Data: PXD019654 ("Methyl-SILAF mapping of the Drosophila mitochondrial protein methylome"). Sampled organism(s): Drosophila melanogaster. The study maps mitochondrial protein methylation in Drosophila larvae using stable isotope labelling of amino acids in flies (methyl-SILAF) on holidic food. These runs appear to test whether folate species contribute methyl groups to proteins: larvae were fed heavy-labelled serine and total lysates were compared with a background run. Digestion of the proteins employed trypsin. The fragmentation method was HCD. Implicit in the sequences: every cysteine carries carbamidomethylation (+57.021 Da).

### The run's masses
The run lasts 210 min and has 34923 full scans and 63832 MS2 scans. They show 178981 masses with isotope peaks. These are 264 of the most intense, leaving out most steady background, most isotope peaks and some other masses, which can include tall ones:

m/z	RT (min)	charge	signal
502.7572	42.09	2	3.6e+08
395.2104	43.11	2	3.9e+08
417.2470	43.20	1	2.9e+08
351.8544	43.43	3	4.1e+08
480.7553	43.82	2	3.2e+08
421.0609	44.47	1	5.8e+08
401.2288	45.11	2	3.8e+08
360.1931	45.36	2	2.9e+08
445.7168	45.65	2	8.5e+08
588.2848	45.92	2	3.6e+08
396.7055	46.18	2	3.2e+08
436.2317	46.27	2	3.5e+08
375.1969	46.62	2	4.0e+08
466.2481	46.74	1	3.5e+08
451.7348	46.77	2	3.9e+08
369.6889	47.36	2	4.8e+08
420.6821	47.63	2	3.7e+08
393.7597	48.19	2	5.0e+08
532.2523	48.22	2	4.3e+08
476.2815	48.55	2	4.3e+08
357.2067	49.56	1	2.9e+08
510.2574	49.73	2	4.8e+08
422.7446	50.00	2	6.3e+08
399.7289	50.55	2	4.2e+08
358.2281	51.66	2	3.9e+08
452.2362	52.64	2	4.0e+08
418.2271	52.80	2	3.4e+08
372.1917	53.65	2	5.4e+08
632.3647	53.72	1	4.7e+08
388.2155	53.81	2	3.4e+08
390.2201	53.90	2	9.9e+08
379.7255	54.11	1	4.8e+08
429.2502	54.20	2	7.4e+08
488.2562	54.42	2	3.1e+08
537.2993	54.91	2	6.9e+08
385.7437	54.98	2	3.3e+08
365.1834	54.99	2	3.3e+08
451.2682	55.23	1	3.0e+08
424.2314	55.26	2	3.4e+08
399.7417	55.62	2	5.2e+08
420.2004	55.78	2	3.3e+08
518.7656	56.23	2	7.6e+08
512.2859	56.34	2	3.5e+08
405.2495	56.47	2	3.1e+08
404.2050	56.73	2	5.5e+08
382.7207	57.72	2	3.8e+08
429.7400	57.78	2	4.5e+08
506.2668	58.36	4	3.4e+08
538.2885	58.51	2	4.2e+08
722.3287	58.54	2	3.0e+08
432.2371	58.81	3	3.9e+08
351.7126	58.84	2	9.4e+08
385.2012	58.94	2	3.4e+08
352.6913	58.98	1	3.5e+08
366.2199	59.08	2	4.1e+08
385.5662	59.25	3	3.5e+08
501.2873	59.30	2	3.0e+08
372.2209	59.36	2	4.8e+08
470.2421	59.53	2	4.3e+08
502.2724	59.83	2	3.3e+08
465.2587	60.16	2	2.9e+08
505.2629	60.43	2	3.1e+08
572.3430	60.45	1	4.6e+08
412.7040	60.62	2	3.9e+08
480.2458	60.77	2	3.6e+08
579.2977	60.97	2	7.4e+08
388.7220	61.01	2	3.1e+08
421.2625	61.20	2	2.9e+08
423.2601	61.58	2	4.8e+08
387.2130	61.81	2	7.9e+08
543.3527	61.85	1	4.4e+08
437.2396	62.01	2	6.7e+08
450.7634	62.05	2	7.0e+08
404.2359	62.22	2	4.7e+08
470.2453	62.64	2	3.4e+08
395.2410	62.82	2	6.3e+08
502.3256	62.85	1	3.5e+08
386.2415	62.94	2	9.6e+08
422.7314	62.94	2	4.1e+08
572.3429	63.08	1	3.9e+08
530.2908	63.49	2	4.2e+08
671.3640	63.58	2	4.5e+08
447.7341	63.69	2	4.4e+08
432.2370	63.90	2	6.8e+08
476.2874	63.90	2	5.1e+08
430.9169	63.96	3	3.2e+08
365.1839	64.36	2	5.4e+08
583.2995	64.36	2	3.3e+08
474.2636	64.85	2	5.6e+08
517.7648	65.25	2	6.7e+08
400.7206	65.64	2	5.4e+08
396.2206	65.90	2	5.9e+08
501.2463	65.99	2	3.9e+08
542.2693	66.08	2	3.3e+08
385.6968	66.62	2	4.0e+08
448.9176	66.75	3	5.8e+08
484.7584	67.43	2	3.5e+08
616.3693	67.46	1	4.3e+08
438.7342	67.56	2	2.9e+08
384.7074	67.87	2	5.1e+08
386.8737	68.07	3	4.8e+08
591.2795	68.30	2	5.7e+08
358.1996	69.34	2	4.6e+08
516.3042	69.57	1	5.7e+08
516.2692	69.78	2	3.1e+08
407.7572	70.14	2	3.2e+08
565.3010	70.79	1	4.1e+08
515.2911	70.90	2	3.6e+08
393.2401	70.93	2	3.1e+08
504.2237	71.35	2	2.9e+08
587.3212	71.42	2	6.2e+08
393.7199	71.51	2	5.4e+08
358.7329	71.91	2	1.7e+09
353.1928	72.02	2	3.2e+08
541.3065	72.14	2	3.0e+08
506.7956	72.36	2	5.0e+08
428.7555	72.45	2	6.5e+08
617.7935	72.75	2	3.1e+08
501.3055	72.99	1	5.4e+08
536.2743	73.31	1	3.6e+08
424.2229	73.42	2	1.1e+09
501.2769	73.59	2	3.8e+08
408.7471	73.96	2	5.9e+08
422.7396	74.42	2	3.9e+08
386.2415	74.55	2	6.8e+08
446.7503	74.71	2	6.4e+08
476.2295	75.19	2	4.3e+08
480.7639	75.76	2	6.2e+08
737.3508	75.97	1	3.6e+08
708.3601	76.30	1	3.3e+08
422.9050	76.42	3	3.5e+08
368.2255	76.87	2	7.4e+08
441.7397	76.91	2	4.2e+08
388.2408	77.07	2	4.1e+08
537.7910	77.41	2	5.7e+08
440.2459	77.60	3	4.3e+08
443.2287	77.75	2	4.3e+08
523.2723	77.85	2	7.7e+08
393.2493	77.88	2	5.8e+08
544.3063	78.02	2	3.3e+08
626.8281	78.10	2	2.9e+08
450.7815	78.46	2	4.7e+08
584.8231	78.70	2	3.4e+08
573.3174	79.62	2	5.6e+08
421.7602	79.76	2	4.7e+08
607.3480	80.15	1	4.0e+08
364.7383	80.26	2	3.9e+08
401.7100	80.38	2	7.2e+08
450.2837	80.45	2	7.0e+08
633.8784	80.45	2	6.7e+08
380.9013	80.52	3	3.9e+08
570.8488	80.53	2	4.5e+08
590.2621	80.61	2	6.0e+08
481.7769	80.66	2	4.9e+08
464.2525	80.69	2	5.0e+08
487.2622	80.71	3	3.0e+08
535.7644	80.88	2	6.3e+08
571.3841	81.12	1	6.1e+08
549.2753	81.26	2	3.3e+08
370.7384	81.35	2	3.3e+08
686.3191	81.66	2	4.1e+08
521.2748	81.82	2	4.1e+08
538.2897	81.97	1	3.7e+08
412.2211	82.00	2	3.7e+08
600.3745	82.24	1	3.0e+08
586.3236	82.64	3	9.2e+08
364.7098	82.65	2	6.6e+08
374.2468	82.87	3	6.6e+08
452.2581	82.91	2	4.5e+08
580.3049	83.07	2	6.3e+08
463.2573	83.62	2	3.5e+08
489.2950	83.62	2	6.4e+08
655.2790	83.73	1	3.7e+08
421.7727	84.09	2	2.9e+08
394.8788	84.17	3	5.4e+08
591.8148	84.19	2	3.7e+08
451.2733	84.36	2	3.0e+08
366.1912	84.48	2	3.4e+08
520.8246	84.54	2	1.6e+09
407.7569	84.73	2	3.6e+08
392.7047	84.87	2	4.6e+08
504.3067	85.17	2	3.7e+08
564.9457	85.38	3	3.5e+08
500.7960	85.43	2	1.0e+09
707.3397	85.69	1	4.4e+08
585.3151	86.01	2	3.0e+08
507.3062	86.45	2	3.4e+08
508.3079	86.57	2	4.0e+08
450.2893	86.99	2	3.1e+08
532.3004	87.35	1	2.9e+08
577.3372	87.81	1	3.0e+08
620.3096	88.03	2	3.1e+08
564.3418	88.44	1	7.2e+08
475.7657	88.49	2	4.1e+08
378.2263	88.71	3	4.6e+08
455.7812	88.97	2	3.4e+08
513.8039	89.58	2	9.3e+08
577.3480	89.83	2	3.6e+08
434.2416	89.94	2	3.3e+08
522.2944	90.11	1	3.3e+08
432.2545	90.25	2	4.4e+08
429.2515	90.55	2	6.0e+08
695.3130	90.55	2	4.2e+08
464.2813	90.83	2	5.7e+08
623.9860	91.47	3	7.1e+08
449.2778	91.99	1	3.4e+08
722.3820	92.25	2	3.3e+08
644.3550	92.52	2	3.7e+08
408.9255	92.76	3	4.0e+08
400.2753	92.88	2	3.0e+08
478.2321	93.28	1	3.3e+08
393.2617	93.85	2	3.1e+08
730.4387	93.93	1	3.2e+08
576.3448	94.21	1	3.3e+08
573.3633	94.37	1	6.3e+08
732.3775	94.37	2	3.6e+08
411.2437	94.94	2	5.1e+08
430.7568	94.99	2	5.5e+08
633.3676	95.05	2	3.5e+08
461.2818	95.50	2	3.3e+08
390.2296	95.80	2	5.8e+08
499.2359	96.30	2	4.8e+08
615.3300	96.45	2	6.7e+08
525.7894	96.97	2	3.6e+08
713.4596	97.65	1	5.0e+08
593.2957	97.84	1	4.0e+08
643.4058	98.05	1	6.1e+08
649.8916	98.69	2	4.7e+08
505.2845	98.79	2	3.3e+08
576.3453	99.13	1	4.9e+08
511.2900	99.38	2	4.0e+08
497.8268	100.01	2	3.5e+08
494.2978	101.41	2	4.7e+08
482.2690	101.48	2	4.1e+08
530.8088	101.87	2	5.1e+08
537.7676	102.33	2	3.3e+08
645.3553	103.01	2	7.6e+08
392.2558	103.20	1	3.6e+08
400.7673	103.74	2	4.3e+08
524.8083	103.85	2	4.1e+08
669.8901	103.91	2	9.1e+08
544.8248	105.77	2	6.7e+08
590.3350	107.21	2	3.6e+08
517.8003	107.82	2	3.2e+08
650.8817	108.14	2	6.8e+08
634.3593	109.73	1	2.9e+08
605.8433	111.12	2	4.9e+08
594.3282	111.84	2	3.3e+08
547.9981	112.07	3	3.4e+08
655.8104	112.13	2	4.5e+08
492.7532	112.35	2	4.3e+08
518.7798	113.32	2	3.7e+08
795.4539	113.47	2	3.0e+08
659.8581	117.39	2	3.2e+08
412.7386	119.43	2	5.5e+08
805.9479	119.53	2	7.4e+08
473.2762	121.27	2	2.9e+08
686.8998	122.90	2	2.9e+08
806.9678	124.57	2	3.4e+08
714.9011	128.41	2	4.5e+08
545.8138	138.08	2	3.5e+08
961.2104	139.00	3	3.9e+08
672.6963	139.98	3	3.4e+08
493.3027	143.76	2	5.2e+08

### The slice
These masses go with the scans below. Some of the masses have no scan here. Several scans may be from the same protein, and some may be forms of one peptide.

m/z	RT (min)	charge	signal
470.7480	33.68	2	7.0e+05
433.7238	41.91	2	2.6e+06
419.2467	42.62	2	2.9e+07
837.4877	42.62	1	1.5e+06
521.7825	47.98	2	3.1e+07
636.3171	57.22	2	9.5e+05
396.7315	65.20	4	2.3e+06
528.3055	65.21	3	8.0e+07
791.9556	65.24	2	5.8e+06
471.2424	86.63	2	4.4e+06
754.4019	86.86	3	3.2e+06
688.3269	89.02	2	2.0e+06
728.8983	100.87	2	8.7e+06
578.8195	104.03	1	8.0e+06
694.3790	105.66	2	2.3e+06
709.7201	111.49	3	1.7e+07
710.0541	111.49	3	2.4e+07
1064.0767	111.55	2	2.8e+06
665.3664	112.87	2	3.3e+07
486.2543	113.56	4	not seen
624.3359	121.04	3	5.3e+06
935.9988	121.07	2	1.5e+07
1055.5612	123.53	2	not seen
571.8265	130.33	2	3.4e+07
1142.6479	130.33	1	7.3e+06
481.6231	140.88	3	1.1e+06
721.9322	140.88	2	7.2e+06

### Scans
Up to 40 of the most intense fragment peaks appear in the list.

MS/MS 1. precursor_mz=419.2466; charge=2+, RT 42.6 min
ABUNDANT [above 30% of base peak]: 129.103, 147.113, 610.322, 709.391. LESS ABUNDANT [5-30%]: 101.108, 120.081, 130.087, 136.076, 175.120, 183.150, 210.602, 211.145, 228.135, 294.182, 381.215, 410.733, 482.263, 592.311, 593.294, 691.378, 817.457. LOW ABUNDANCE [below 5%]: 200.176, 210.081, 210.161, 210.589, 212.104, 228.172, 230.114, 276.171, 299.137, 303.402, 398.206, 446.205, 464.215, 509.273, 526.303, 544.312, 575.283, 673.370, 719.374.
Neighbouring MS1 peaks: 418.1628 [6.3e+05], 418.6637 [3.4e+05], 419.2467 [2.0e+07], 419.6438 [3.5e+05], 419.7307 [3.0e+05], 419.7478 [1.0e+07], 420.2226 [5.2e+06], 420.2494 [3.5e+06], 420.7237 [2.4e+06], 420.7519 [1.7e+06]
Leading candidate: KVQTSFK
P(correct): 0.99
Peak assignments: y1-18 129.103, y6 709.391, y5 610.322, y1 147.113, y5-17 593.294, immonium F 120.081, y1-17 130.087, y4 482.263, precursor-17(2+) 410.733, y5-18 592.311, y2 294.182, y3 381.215, b6 691.378, a1 101.108, internal VQ 228.135, b2-17 211.145, b2 228.172, b5 544.312, internal QT 230.114, y2-18 276.171, a2 200.176, b2-18 210.161, internal QTSF 464.215, b5-18 526.303, b6-18 673.370, internal QT-18 212.104

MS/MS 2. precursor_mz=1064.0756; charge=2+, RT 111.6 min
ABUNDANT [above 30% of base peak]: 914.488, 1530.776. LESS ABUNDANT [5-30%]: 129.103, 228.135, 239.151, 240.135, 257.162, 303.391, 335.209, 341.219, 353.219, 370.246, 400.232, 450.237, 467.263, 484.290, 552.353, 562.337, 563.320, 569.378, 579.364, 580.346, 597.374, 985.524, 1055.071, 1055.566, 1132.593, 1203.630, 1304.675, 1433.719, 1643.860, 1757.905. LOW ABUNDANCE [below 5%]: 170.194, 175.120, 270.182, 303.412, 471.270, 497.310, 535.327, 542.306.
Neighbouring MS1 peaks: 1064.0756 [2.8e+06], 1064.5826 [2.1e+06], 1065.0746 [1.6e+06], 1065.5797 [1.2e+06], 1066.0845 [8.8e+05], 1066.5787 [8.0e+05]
Leading candidate: QKLNLPETAFAPQFAAGPAR
P(correct): 0.99
Peak assignments: y15 1530.776, y9 914.488, b5-17 580.346, b5-18 579.364, y11 1132.593, y13 1304.675, precursor-17(2+) 1055.566, y10 985.524, b3 370.246, b5 597.374, b2-17 240.135, y12 1203.630, b2-18 239.151, y17 1757.905, precursor-18(2+) 1055.071, b4-17 467.263, b3-17 353.219, internal LN 228.135, y16 1643.860, y14 1433.719, internal LNL 341.219, b2 257.162, a5 569.378, y4 400.232, b4 484.290, y1 175.120, y6 542.306, y5 471.270

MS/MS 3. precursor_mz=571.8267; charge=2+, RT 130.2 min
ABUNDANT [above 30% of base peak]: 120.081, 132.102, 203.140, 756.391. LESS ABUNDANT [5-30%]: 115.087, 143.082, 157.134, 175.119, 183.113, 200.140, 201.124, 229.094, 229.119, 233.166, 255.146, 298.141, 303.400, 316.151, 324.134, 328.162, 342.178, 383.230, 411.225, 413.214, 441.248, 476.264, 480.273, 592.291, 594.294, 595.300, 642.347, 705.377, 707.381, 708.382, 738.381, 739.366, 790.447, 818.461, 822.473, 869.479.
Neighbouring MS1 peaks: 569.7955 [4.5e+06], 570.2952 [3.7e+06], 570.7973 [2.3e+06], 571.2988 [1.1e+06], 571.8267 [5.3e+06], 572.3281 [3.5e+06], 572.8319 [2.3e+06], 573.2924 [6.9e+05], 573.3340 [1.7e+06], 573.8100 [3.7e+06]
Leading candidate: LDSIVNNIAAL
P(correct): 0.99
Peak assignments: y1 132.102, y2 203.140, b7 756.391, b2 229.119, b7-17 739.366, b3-18 298.141, internal AA 143.082, internal NN 229.094, internal NNI 342.178, a2 201.124, b3 316.151, b8 869.479, internal VNN 328.162, b4-18 411.225, internal IVNN 441.248, internal AA-28 115.087, b6 642.347, internal NNIA 413.214, b7-18 738.381

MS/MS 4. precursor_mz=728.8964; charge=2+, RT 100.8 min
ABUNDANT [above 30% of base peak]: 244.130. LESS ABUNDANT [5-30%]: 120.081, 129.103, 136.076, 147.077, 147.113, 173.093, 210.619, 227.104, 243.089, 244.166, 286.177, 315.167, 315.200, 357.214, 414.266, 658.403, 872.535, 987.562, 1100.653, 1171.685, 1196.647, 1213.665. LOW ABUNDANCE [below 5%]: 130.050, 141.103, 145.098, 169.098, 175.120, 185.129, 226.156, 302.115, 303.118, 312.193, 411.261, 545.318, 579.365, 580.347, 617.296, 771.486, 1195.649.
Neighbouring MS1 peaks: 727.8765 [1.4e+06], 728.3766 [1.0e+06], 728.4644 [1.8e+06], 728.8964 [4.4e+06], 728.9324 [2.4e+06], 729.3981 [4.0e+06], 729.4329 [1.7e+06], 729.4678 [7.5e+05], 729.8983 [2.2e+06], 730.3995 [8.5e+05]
Leading candidate: QKLNLPETAFAPQ
P(correct): 0.75
Peak assignments: y2 244.130, y1 147.077, internal TA 173.093, y2-17 227.104, y3 315.167, immonium F 120.081, b11-17 1196.647, b11 1213.665, internal AP 169.098, b5-17 580.347, y1-17 130.050, b11-18 1195.649, internal TA-28 145.098, y6-17 617.296, b5-18 579.365, internal AP-28 141.103

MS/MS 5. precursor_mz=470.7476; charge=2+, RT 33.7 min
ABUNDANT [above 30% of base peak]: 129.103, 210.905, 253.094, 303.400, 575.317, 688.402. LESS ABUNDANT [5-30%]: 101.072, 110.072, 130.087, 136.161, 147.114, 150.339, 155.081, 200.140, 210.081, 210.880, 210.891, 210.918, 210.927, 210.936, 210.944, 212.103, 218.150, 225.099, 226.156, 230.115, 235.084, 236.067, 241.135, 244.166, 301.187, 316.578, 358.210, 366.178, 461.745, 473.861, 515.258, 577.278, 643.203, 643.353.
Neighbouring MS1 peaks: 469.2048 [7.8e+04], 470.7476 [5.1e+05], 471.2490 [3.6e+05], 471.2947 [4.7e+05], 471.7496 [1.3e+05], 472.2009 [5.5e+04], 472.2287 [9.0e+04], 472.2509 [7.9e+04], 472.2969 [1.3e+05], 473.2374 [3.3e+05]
Leading candidate: DHITQQAK
P(correct): 0.98
Peak assignments: b2 253.094, y1-18 129.103, y6 688.402, y5 575.317, y1 147.114, a2 225.099, immonium H 110.072, b3 366.178, y1-17 130.087, immonium Q 101.072, b2-18 235.084, y2 218.150, precursor-18(2+) 461.745, y2-18 200.140, internal TQ-18 212.103, b5-18 577.278, internal TQ 230.115

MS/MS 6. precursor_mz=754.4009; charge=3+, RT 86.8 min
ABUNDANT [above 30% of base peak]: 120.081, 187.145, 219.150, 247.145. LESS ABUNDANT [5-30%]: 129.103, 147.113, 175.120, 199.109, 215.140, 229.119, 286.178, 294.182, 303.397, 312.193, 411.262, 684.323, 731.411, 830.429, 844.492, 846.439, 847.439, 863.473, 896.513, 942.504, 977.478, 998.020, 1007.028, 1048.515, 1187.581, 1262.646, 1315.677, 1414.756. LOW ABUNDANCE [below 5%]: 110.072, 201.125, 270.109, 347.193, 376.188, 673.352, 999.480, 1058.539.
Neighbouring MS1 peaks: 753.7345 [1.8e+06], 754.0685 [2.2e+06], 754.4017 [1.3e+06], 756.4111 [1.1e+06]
Leading candidate: FVESAPTIVKEDIPKEEAEK with an M+2 precursor
P(correct): 0.99
Peak assignments: a2 219.150, immonium F 120.081, internal TI-28 187.145, b2 247.145, y7 830.429, internal TI 215.140, y15(2+) 863.473, y18(2+) 1007.028, y1-18 129.103, y10 1187.581, y11 1315.677, y17(2+) 942.504, y12 1414.756, y18-18(2+) 998.020, y1 147.113, internal PKEEAE 684.323, internal PTIV 411.262, internal PT 199.109, internal PTI 312.193, internal PTI-18 294.182, internal VE 229.119, y9 1058.539, b3 376.188, internal VE-28 201.125, y3 347.193

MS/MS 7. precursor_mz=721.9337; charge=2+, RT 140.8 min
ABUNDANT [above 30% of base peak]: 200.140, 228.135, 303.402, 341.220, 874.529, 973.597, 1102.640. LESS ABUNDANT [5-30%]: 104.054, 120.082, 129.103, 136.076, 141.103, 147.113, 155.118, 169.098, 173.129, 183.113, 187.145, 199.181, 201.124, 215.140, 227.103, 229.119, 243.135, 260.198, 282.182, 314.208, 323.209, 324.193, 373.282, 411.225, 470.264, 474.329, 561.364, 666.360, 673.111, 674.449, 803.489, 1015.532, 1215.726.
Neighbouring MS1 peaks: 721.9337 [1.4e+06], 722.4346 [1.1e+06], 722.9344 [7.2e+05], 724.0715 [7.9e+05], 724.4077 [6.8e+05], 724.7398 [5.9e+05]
Leading candidate: NLLEVAELSTLLK
P(correct): 0.99
Peak assignments: a2 200.140, b2 228.135, b3 341.220, y10 1102.640, y8 874.529, y9 973.597, y11 1215.726, internal LE 243.135, internal LS 201.124, y7 803.489, internal TL 215.140, internal LS-18 183.113, y5 561.364, y1-18 129.103, y4 474.329, y6 674.449, b4 470.264, y1 147.113, b3-17 324.193, y3 373.282, internal TL-28 187.145, internal LS-28 173.129, internal EV 229.119, y2 260.198, b3-18 323.209

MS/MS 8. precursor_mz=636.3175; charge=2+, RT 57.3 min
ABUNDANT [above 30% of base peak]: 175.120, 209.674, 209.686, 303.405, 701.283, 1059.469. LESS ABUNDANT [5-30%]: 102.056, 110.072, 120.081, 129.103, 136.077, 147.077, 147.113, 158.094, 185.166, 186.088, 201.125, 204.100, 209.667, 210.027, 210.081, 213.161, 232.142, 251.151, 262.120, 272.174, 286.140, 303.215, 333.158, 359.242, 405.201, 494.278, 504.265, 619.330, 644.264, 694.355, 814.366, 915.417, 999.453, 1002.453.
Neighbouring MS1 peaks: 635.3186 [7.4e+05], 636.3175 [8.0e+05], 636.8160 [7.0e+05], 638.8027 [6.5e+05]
Leading candidate: VLGSTLGCHDGR
P(correct): 0.98
Peak assignments: y10 1059.469, y1 175.120, y6 701.283, a2 185.166, y2 232.142, y7 814.366, b2 213.161, immonium H 110.072, y1-17 158.094, y9 1002.453, y8 915.417, y5 644.264

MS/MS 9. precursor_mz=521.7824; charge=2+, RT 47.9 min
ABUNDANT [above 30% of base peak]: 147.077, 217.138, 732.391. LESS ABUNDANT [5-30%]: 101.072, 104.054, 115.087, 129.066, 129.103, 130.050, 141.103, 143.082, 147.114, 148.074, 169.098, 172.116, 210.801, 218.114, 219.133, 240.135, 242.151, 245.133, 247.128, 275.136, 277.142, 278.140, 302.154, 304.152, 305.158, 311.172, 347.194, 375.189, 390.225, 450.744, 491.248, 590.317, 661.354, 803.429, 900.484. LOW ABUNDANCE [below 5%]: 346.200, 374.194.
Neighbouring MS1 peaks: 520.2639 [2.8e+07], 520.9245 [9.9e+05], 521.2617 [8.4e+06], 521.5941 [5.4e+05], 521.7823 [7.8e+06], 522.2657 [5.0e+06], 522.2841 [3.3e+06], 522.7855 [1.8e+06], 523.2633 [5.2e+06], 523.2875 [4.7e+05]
Leading candidate: AAPAAAVSGAEK
P(correct): 0.99
Peak assignments: y8 732.391, y9 803.429, y10(2+) 450.744, y7 661.354, b3 240.135, y5 491.248, y6 590.317, b4 311.172, y3 347.194, y10 900.484, y1-18 129.103, a2 115.087, internal AAV 242.151, y1 147.114, b2 143.082

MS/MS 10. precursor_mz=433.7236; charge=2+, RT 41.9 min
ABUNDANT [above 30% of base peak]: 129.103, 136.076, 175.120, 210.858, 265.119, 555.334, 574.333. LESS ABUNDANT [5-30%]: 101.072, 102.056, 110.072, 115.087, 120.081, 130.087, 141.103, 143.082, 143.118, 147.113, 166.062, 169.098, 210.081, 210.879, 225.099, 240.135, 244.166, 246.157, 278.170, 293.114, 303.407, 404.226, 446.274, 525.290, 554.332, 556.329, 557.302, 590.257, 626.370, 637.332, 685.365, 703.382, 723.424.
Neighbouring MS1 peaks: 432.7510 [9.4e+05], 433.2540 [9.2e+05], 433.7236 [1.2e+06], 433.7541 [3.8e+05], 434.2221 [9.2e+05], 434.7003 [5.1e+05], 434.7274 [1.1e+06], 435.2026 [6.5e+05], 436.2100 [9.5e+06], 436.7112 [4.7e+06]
Leading candidate: YEQTVAR
P(correct): 0.98
Peak assignments: immonium Y 136.076, y5 574.333, y1 175.120, a2 265.119, y4 446.274, y6 703.382, b2 293.114, y5-17 557.302, y2 246.157, y6-18 685.365, immonium Q 101.072, immonium E 102.056

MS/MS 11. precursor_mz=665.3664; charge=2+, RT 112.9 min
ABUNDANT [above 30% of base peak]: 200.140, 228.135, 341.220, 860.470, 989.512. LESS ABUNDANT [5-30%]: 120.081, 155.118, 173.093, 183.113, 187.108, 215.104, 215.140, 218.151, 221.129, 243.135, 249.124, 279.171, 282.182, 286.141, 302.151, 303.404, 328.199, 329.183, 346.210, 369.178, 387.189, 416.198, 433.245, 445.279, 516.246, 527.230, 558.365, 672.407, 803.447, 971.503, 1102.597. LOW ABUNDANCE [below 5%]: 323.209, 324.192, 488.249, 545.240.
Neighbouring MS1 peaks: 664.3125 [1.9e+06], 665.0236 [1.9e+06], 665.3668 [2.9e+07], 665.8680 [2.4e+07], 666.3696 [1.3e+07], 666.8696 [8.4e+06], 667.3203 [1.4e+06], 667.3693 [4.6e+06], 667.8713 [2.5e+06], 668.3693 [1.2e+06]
Leading candidate: NLLEGMNLVQAK
P(correct): 0.99
Peak assignments: a2 200.140, b2 228.135, y9 989.512, y8 860.470, b3 341.220, y10 1102.597, y3 346.210, y4 445.279, y3-17 329.183, y6 672.407, y3-18 328.199, y2 218.151, internal LE-28 215.140, y7 803.447, internal LE 243.135, y5 558.365, y9-18 971.503, internal GMNL 416.198, b3-17 324.192, b3-18 323.209

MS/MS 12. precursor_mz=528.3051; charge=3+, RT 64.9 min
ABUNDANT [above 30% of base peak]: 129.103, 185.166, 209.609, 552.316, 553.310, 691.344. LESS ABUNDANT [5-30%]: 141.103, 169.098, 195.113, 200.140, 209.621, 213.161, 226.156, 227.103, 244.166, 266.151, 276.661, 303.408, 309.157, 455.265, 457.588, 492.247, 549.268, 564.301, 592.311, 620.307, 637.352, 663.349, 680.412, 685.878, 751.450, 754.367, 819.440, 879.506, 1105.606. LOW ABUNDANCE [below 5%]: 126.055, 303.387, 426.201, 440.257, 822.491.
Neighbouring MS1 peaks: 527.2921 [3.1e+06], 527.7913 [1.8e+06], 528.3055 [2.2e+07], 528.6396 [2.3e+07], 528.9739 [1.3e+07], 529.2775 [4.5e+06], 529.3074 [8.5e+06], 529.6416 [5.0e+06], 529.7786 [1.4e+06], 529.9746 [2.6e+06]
Leading candidate: LVPPAPEGAAKPPNPK
P(correct): 0.99
Peak assignments: y5 552.316, y1-18 129.103, a2 185.166, y11(2+) 553.310, y2 244.166, y14(2+) 685.878, b2 213.161, internal PA 169.098, y11 1105.606, internal PPA 266.151, y13(2+) 637.352, internal PA-28 141.103, y9 879.506, y6 680.412, internal PPAPEG 549.268, y4 455.265, y14(3+) 457.588, internal PPN 309.157, y7 751.450, internal PE 227.103, internal PP 195.113, y5(2+) 276.661, internal AK 200.140, internal PPAPE 492.247, y2-18 226.156, internal PEGAA 426.201, y8 822.491, y9(2+) 440.257

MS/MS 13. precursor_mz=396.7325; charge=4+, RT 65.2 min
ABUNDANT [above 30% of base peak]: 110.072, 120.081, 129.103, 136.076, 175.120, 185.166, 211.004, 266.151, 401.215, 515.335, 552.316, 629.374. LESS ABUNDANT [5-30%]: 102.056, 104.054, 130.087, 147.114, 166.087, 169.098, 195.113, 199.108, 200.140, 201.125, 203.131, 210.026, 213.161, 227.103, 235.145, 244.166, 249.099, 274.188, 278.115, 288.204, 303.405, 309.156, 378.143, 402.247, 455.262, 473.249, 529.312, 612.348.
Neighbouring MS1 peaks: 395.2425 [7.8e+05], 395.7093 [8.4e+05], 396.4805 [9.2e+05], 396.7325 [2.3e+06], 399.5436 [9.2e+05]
Leading candidate: LVPPAPEGAAKPPNPK with an M+1 precursor
P(correct): 0.90
Peak assignments: y1-18 129.103, y5 552.316, a2 185.166, internal PPA 266.151, y2 244.166, b2 213.161, y1 147.114, y1-17 130.087, internal PPN 309.156, y4 455.262, immonium E 102.056

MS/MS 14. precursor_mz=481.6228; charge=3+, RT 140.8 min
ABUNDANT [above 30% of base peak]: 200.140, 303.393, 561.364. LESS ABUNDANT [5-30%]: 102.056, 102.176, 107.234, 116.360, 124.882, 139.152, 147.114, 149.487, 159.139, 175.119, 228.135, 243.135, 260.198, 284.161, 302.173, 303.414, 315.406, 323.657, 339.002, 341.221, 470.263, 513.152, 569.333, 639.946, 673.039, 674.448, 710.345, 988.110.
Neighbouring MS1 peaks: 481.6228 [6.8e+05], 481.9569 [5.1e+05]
Same neutral mass as scan 7, at another charge and at about the same time. Shared peaks include that scan's b2, b3, b4, y1, y2, y5 and y6.
Leading candidate: NLLEVAELSTLLK
P(correct): 0.99
Peak assignments: y5 561.364, a2 200.140, b4 470.263, y6 674.448, y2 260.198, internal LST-18 284.161, y1 147.114, b3 341.221, immonium E 102.056, internal LST 302.173, b5 569.333, b2 228.135

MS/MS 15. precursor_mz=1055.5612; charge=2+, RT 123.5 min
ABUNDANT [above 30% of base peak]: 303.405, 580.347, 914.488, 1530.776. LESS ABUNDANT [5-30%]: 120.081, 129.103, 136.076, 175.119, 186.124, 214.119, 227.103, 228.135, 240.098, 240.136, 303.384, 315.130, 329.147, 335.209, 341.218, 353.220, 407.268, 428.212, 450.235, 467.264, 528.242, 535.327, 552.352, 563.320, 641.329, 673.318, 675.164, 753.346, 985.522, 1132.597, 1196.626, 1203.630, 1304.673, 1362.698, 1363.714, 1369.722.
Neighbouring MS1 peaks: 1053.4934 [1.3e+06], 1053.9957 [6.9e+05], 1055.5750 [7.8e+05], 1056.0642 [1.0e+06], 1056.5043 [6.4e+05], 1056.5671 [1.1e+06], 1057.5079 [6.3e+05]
Relative to scan 2, this peptide measures about 17.03 Da lighter. Recurring here: scan 2's y1, y9, y10, y11, y12, y13 and y15. Shifted by that mass: that scan's b2 to 240.136, b3 to 353.220, b4 to 467.264, b5 to 580.347.
Leading candidate: (-17.03)-QKLNLPETAFAPQFAAGPAR
P(correct): 0.99
Peak assignments: y15 1530.776, y9 914.488, b5 580.347, y11 1132.597, b3 353.220, a5 552.352, b4 467.264, b4-17 450.235, y10 985.522, y12 1203.630, immonium F 120.081, b3-18 335.209, y13 1304.673, b5-17 563.320, internal LN 228.135, b2 240.136, y1 175.119, b11 1196.626, internal LNL 341.218, internal PE 227.103

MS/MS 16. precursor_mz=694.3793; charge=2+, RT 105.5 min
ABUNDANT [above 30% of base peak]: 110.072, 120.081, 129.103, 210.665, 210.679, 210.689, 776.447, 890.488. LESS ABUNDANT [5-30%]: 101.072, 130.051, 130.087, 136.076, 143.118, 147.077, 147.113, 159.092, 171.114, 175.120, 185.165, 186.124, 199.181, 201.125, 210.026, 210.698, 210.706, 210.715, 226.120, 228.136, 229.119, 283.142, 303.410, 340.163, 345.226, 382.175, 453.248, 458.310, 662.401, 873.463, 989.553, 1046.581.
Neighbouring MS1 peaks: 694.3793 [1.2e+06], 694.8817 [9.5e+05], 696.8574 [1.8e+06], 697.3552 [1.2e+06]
Leading candidate: LGGNGVNNGFLGLR
P(correct): 0.99
Peak assignments: y8 890.488, immonium F 120.081, y7 776.447, y1 175.120, y6 662.401, y3 345.226, y10 1046.581, y4 458.310, b2 171.114, y9 989.553, b5-17 382.175, y8-17 873.463, b3 228.136, a2 143.118

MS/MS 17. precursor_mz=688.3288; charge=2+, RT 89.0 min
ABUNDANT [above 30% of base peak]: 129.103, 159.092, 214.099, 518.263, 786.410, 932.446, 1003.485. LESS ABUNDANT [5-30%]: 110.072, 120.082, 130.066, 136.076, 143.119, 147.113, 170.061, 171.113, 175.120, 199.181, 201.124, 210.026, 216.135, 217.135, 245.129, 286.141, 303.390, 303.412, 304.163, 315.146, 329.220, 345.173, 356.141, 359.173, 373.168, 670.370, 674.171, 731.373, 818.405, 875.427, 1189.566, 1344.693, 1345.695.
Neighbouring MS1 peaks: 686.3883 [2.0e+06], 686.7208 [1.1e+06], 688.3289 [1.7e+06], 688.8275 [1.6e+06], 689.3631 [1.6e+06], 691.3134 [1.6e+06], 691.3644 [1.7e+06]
Leading candidate: WWAGGSGQLEER
P(correct): 0.99
Peak assignments: y10 1003.485, y9 932.446, immonium W 159.092, a2 345.173, y1 175.120, b2 373.168, y8 875.427, y11 1189.566, y2 304.163, internal WAG 315.146, y7 818.405, y6 731.373

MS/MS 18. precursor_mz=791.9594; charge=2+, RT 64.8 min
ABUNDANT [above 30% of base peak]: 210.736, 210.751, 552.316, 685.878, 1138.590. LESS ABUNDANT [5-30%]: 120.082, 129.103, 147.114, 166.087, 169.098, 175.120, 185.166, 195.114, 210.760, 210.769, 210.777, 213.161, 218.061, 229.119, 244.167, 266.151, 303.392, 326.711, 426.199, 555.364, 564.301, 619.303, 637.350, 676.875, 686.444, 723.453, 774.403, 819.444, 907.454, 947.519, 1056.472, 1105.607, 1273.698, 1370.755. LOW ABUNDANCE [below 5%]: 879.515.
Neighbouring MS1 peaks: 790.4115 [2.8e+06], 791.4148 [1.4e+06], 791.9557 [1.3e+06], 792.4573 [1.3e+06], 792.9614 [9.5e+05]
The same neutral mass as scan 12, in a different charge state and at about the same time. Shared peaks include that scan's b2, y2, y5, y9, y11, y13(2+) and y14(2+).
Leading candidate: LVPPAPEGAAKPPNPK
P(correct): 0.90
Peak assignments: y14(2+) 685.878, y5 552.316, y11 1105.607, internal PPA 266.151, y2 244.167, y1-18 129.103, a2 185.166, y1 147.114, y13 1273.698, y14-18(2+) 676.875, b2 213.161, y13(2+) 637.350, y14 1370.755, internal PEGAA 426.199, y9 879.515

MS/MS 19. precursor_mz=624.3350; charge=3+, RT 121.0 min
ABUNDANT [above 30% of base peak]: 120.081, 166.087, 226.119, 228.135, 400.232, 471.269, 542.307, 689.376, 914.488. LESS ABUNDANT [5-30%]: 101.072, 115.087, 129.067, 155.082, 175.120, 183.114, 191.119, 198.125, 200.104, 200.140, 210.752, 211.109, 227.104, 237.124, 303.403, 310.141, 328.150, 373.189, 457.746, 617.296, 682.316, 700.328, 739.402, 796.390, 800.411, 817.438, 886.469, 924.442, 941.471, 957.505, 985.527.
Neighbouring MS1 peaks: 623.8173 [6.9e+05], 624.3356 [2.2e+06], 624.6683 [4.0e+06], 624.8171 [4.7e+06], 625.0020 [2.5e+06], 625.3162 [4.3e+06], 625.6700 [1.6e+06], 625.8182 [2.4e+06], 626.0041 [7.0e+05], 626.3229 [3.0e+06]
Compared with scan 2, the neutral mass is about 256.15 Da lighter. Recurring here: scan 2's y1, y4, y5, y6, y9 and y10. Moved by the same mass: that scan's b4 to 228.135 (b2 here).
Leading candidate: LNLPETAFAPQFAAGPAR
P(correct): 0.99
Peak assignments: immonium F 120.081, y7 689.376, b2 228.135, y9 914.488, y6 542.307, internal PQ 226.119, y5 471.269, y4 400.232, y8 817.438, internal PE 227.104, internal AAG 200.104, b9 957.505, internal PET 328.150, b7 739.402, y9(2+) 457.746, internal PQ-28 198.125, y10 985.527, immonium Q 101.072, internal PQF 373.189, y1 175.120, y8-17 800.411, internal GP 155.082, internal PETAFA 617.296, b2-17 211.109, a2 200.140, internal PET-18 310.141, b8 886.469, internal AG 129.067

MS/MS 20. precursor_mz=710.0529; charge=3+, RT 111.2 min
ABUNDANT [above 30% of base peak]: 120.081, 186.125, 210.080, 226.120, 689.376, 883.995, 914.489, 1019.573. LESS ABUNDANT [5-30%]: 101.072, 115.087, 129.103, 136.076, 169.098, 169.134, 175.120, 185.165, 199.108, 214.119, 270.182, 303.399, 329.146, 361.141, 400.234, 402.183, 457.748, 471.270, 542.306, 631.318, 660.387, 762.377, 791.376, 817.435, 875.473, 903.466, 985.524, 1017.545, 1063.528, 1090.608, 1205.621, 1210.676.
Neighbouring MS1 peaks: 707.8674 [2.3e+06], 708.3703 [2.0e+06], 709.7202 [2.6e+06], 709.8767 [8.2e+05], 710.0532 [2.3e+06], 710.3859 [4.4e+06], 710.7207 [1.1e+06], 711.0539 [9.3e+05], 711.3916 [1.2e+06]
Leading candidate: QKLNLPETAFAPQFAAGPAR with an M+1 precursor
P(correct): 0.90
Peak assignments: y9 914.489, immonium F 120.081, y7 689.376, internal AGP 226.120, y6 542.306, y4 400.234, y5 471.270, y9(2+) 457.748, y10 985.524, y1 175.120, y8 817.435, a1 101.072

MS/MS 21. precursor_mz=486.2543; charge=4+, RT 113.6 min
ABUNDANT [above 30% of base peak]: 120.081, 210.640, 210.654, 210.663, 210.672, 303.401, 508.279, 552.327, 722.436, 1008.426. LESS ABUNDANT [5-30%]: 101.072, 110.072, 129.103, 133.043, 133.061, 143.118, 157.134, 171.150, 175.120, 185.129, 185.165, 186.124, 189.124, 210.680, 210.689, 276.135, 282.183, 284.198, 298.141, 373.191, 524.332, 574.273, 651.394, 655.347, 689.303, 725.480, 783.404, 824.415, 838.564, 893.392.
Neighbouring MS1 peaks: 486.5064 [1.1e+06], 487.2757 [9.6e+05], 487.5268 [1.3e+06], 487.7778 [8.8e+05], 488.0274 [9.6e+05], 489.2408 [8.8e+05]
Leading candidate: LRPNAVALVDGFDFHDR
P(correct): 0.99
Peak assignments: immonium F 120.081, b5 552.327, y8 1008.426, b7 722.436, y5 689.303, a5 524.332, y1 175.120, y4 574.273, internal VAL 284.198, y7 893.392, immonium H 110.072, b6 651.394

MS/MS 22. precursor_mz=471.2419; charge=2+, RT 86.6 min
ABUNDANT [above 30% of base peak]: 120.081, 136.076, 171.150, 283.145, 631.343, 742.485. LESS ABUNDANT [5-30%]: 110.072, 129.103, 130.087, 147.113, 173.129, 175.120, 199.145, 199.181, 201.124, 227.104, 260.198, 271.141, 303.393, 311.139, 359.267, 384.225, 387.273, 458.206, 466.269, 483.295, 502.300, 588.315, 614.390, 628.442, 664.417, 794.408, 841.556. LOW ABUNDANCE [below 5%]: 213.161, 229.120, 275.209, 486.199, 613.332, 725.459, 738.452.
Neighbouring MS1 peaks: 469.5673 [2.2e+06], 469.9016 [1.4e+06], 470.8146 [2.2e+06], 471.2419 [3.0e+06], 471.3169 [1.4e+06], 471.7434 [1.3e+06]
Leading candidate: FYEDVLR
P(correct): 0.99
Peak assignments: immonium F 120.081, immonium Y 136.076, y5 631.343, a2 283.145, y6 794.408, y1 175.120, y3 387.273, y4 502.300, b2 311.139, y5-18 613.332, internal VL 213.161

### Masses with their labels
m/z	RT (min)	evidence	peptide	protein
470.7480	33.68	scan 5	DHITQQAK	Acyl-coenzyme A oxidase (Q9W3U0)
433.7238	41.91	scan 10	YEQTVAR	Acyl-coenzyme A oxidase (Q9W3U0)
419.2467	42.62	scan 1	KVQTSFK	mRpL12
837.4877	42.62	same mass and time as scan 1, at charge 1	KVQTSFK	mRpL12
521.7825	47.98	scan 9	AAPAAAVSGAEK	mRpL12
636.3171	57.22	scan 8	VLGSTLGCHDGR	Acyl-coenzyme A oxidase (Q9W3U0)
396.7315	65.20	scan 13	LVPPAPEGAAKPPNPK with an M+1 precursor	mRpL12
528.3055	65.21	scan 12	LVPPAPEGAAKPPNPK	mRpL12
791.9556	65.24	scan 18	LVPPAPEGAAKPPNPK	mRpL12
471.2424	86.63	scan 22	FYEDVLR	Acyl-coenzyme A oxidase (Q9W3U0)
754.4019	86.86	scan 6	FVESAPTIVKEDIPKEEAEK with an M+2 precursor	mRpL12
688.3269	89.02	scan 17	WWAGGSGQLEER	Acyl-coenzyme A oxidase (Q9W3U0)
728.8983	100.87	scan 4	QKLNLPETAFAPQ (uncertain)	mRpL12, if the peptide is right
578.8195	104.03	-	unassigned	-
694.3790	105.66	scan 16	LGGNGVNNGFLGLR	Acyl-coenzyme A oxidase (Q9W3U0)
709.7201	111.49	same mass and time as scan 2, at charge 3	QKLNLPETAFAPQFAAGPAR	mRpL12
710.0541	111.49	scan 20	QKLNLPETAFAPQFAAGPAR with an M+1 precursor	mRpL12
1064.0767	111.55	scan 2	QKLNLPETAFAPQFAAGPAR	mRpL12
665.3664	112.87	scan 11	NLLEGMNLVQAK	mRpL12
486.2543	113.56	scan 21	LRPNAVALVDGFDFHDR	Acyl-coenzyme A oxidase (Q9W3U0)
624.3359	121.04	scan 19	LNLPETAFAPQFAAGPAR	mRpL12
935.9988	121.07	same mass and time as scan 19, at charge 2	LNLPETAFAPQFAAGPAR	mRpL12
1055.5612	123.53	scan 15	(-17.03)-QKLNLPETAFAPQFAAGPAR	mRpL12
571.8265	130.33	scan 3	LDSIVNNIAAL	mRpL12
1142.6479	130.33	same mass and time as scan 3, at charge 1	LDSIVNNIAAL	mRpL12
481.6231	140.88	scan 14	NLLEVAELSTLLK	mRpL12
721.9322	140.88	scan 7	NLLEVAELSTLLK	mRpL12

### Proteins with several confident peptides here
- Scans 1, 2, 3, 6, 7, 9, 11, 12, 13, 14, 15, 18, 19 and 20: 9 peptides of GM03767p (mRpL12, Q9VSR5). These scans cover residues 24-95, 109-115, 135-146 and 148-167 of its 182 residues. Scan 4 may belong here too.
- Scans 5, 8, 10, 16, 17, 21 and 22: 7 peptides of Acyl-coenzyme A oxidase (Dmel\CG4586, Q9W3U0). These scans cover residues 24-35, 63-69, 248-261, 341-348, 369-375 and 614-642 of its 677 residues.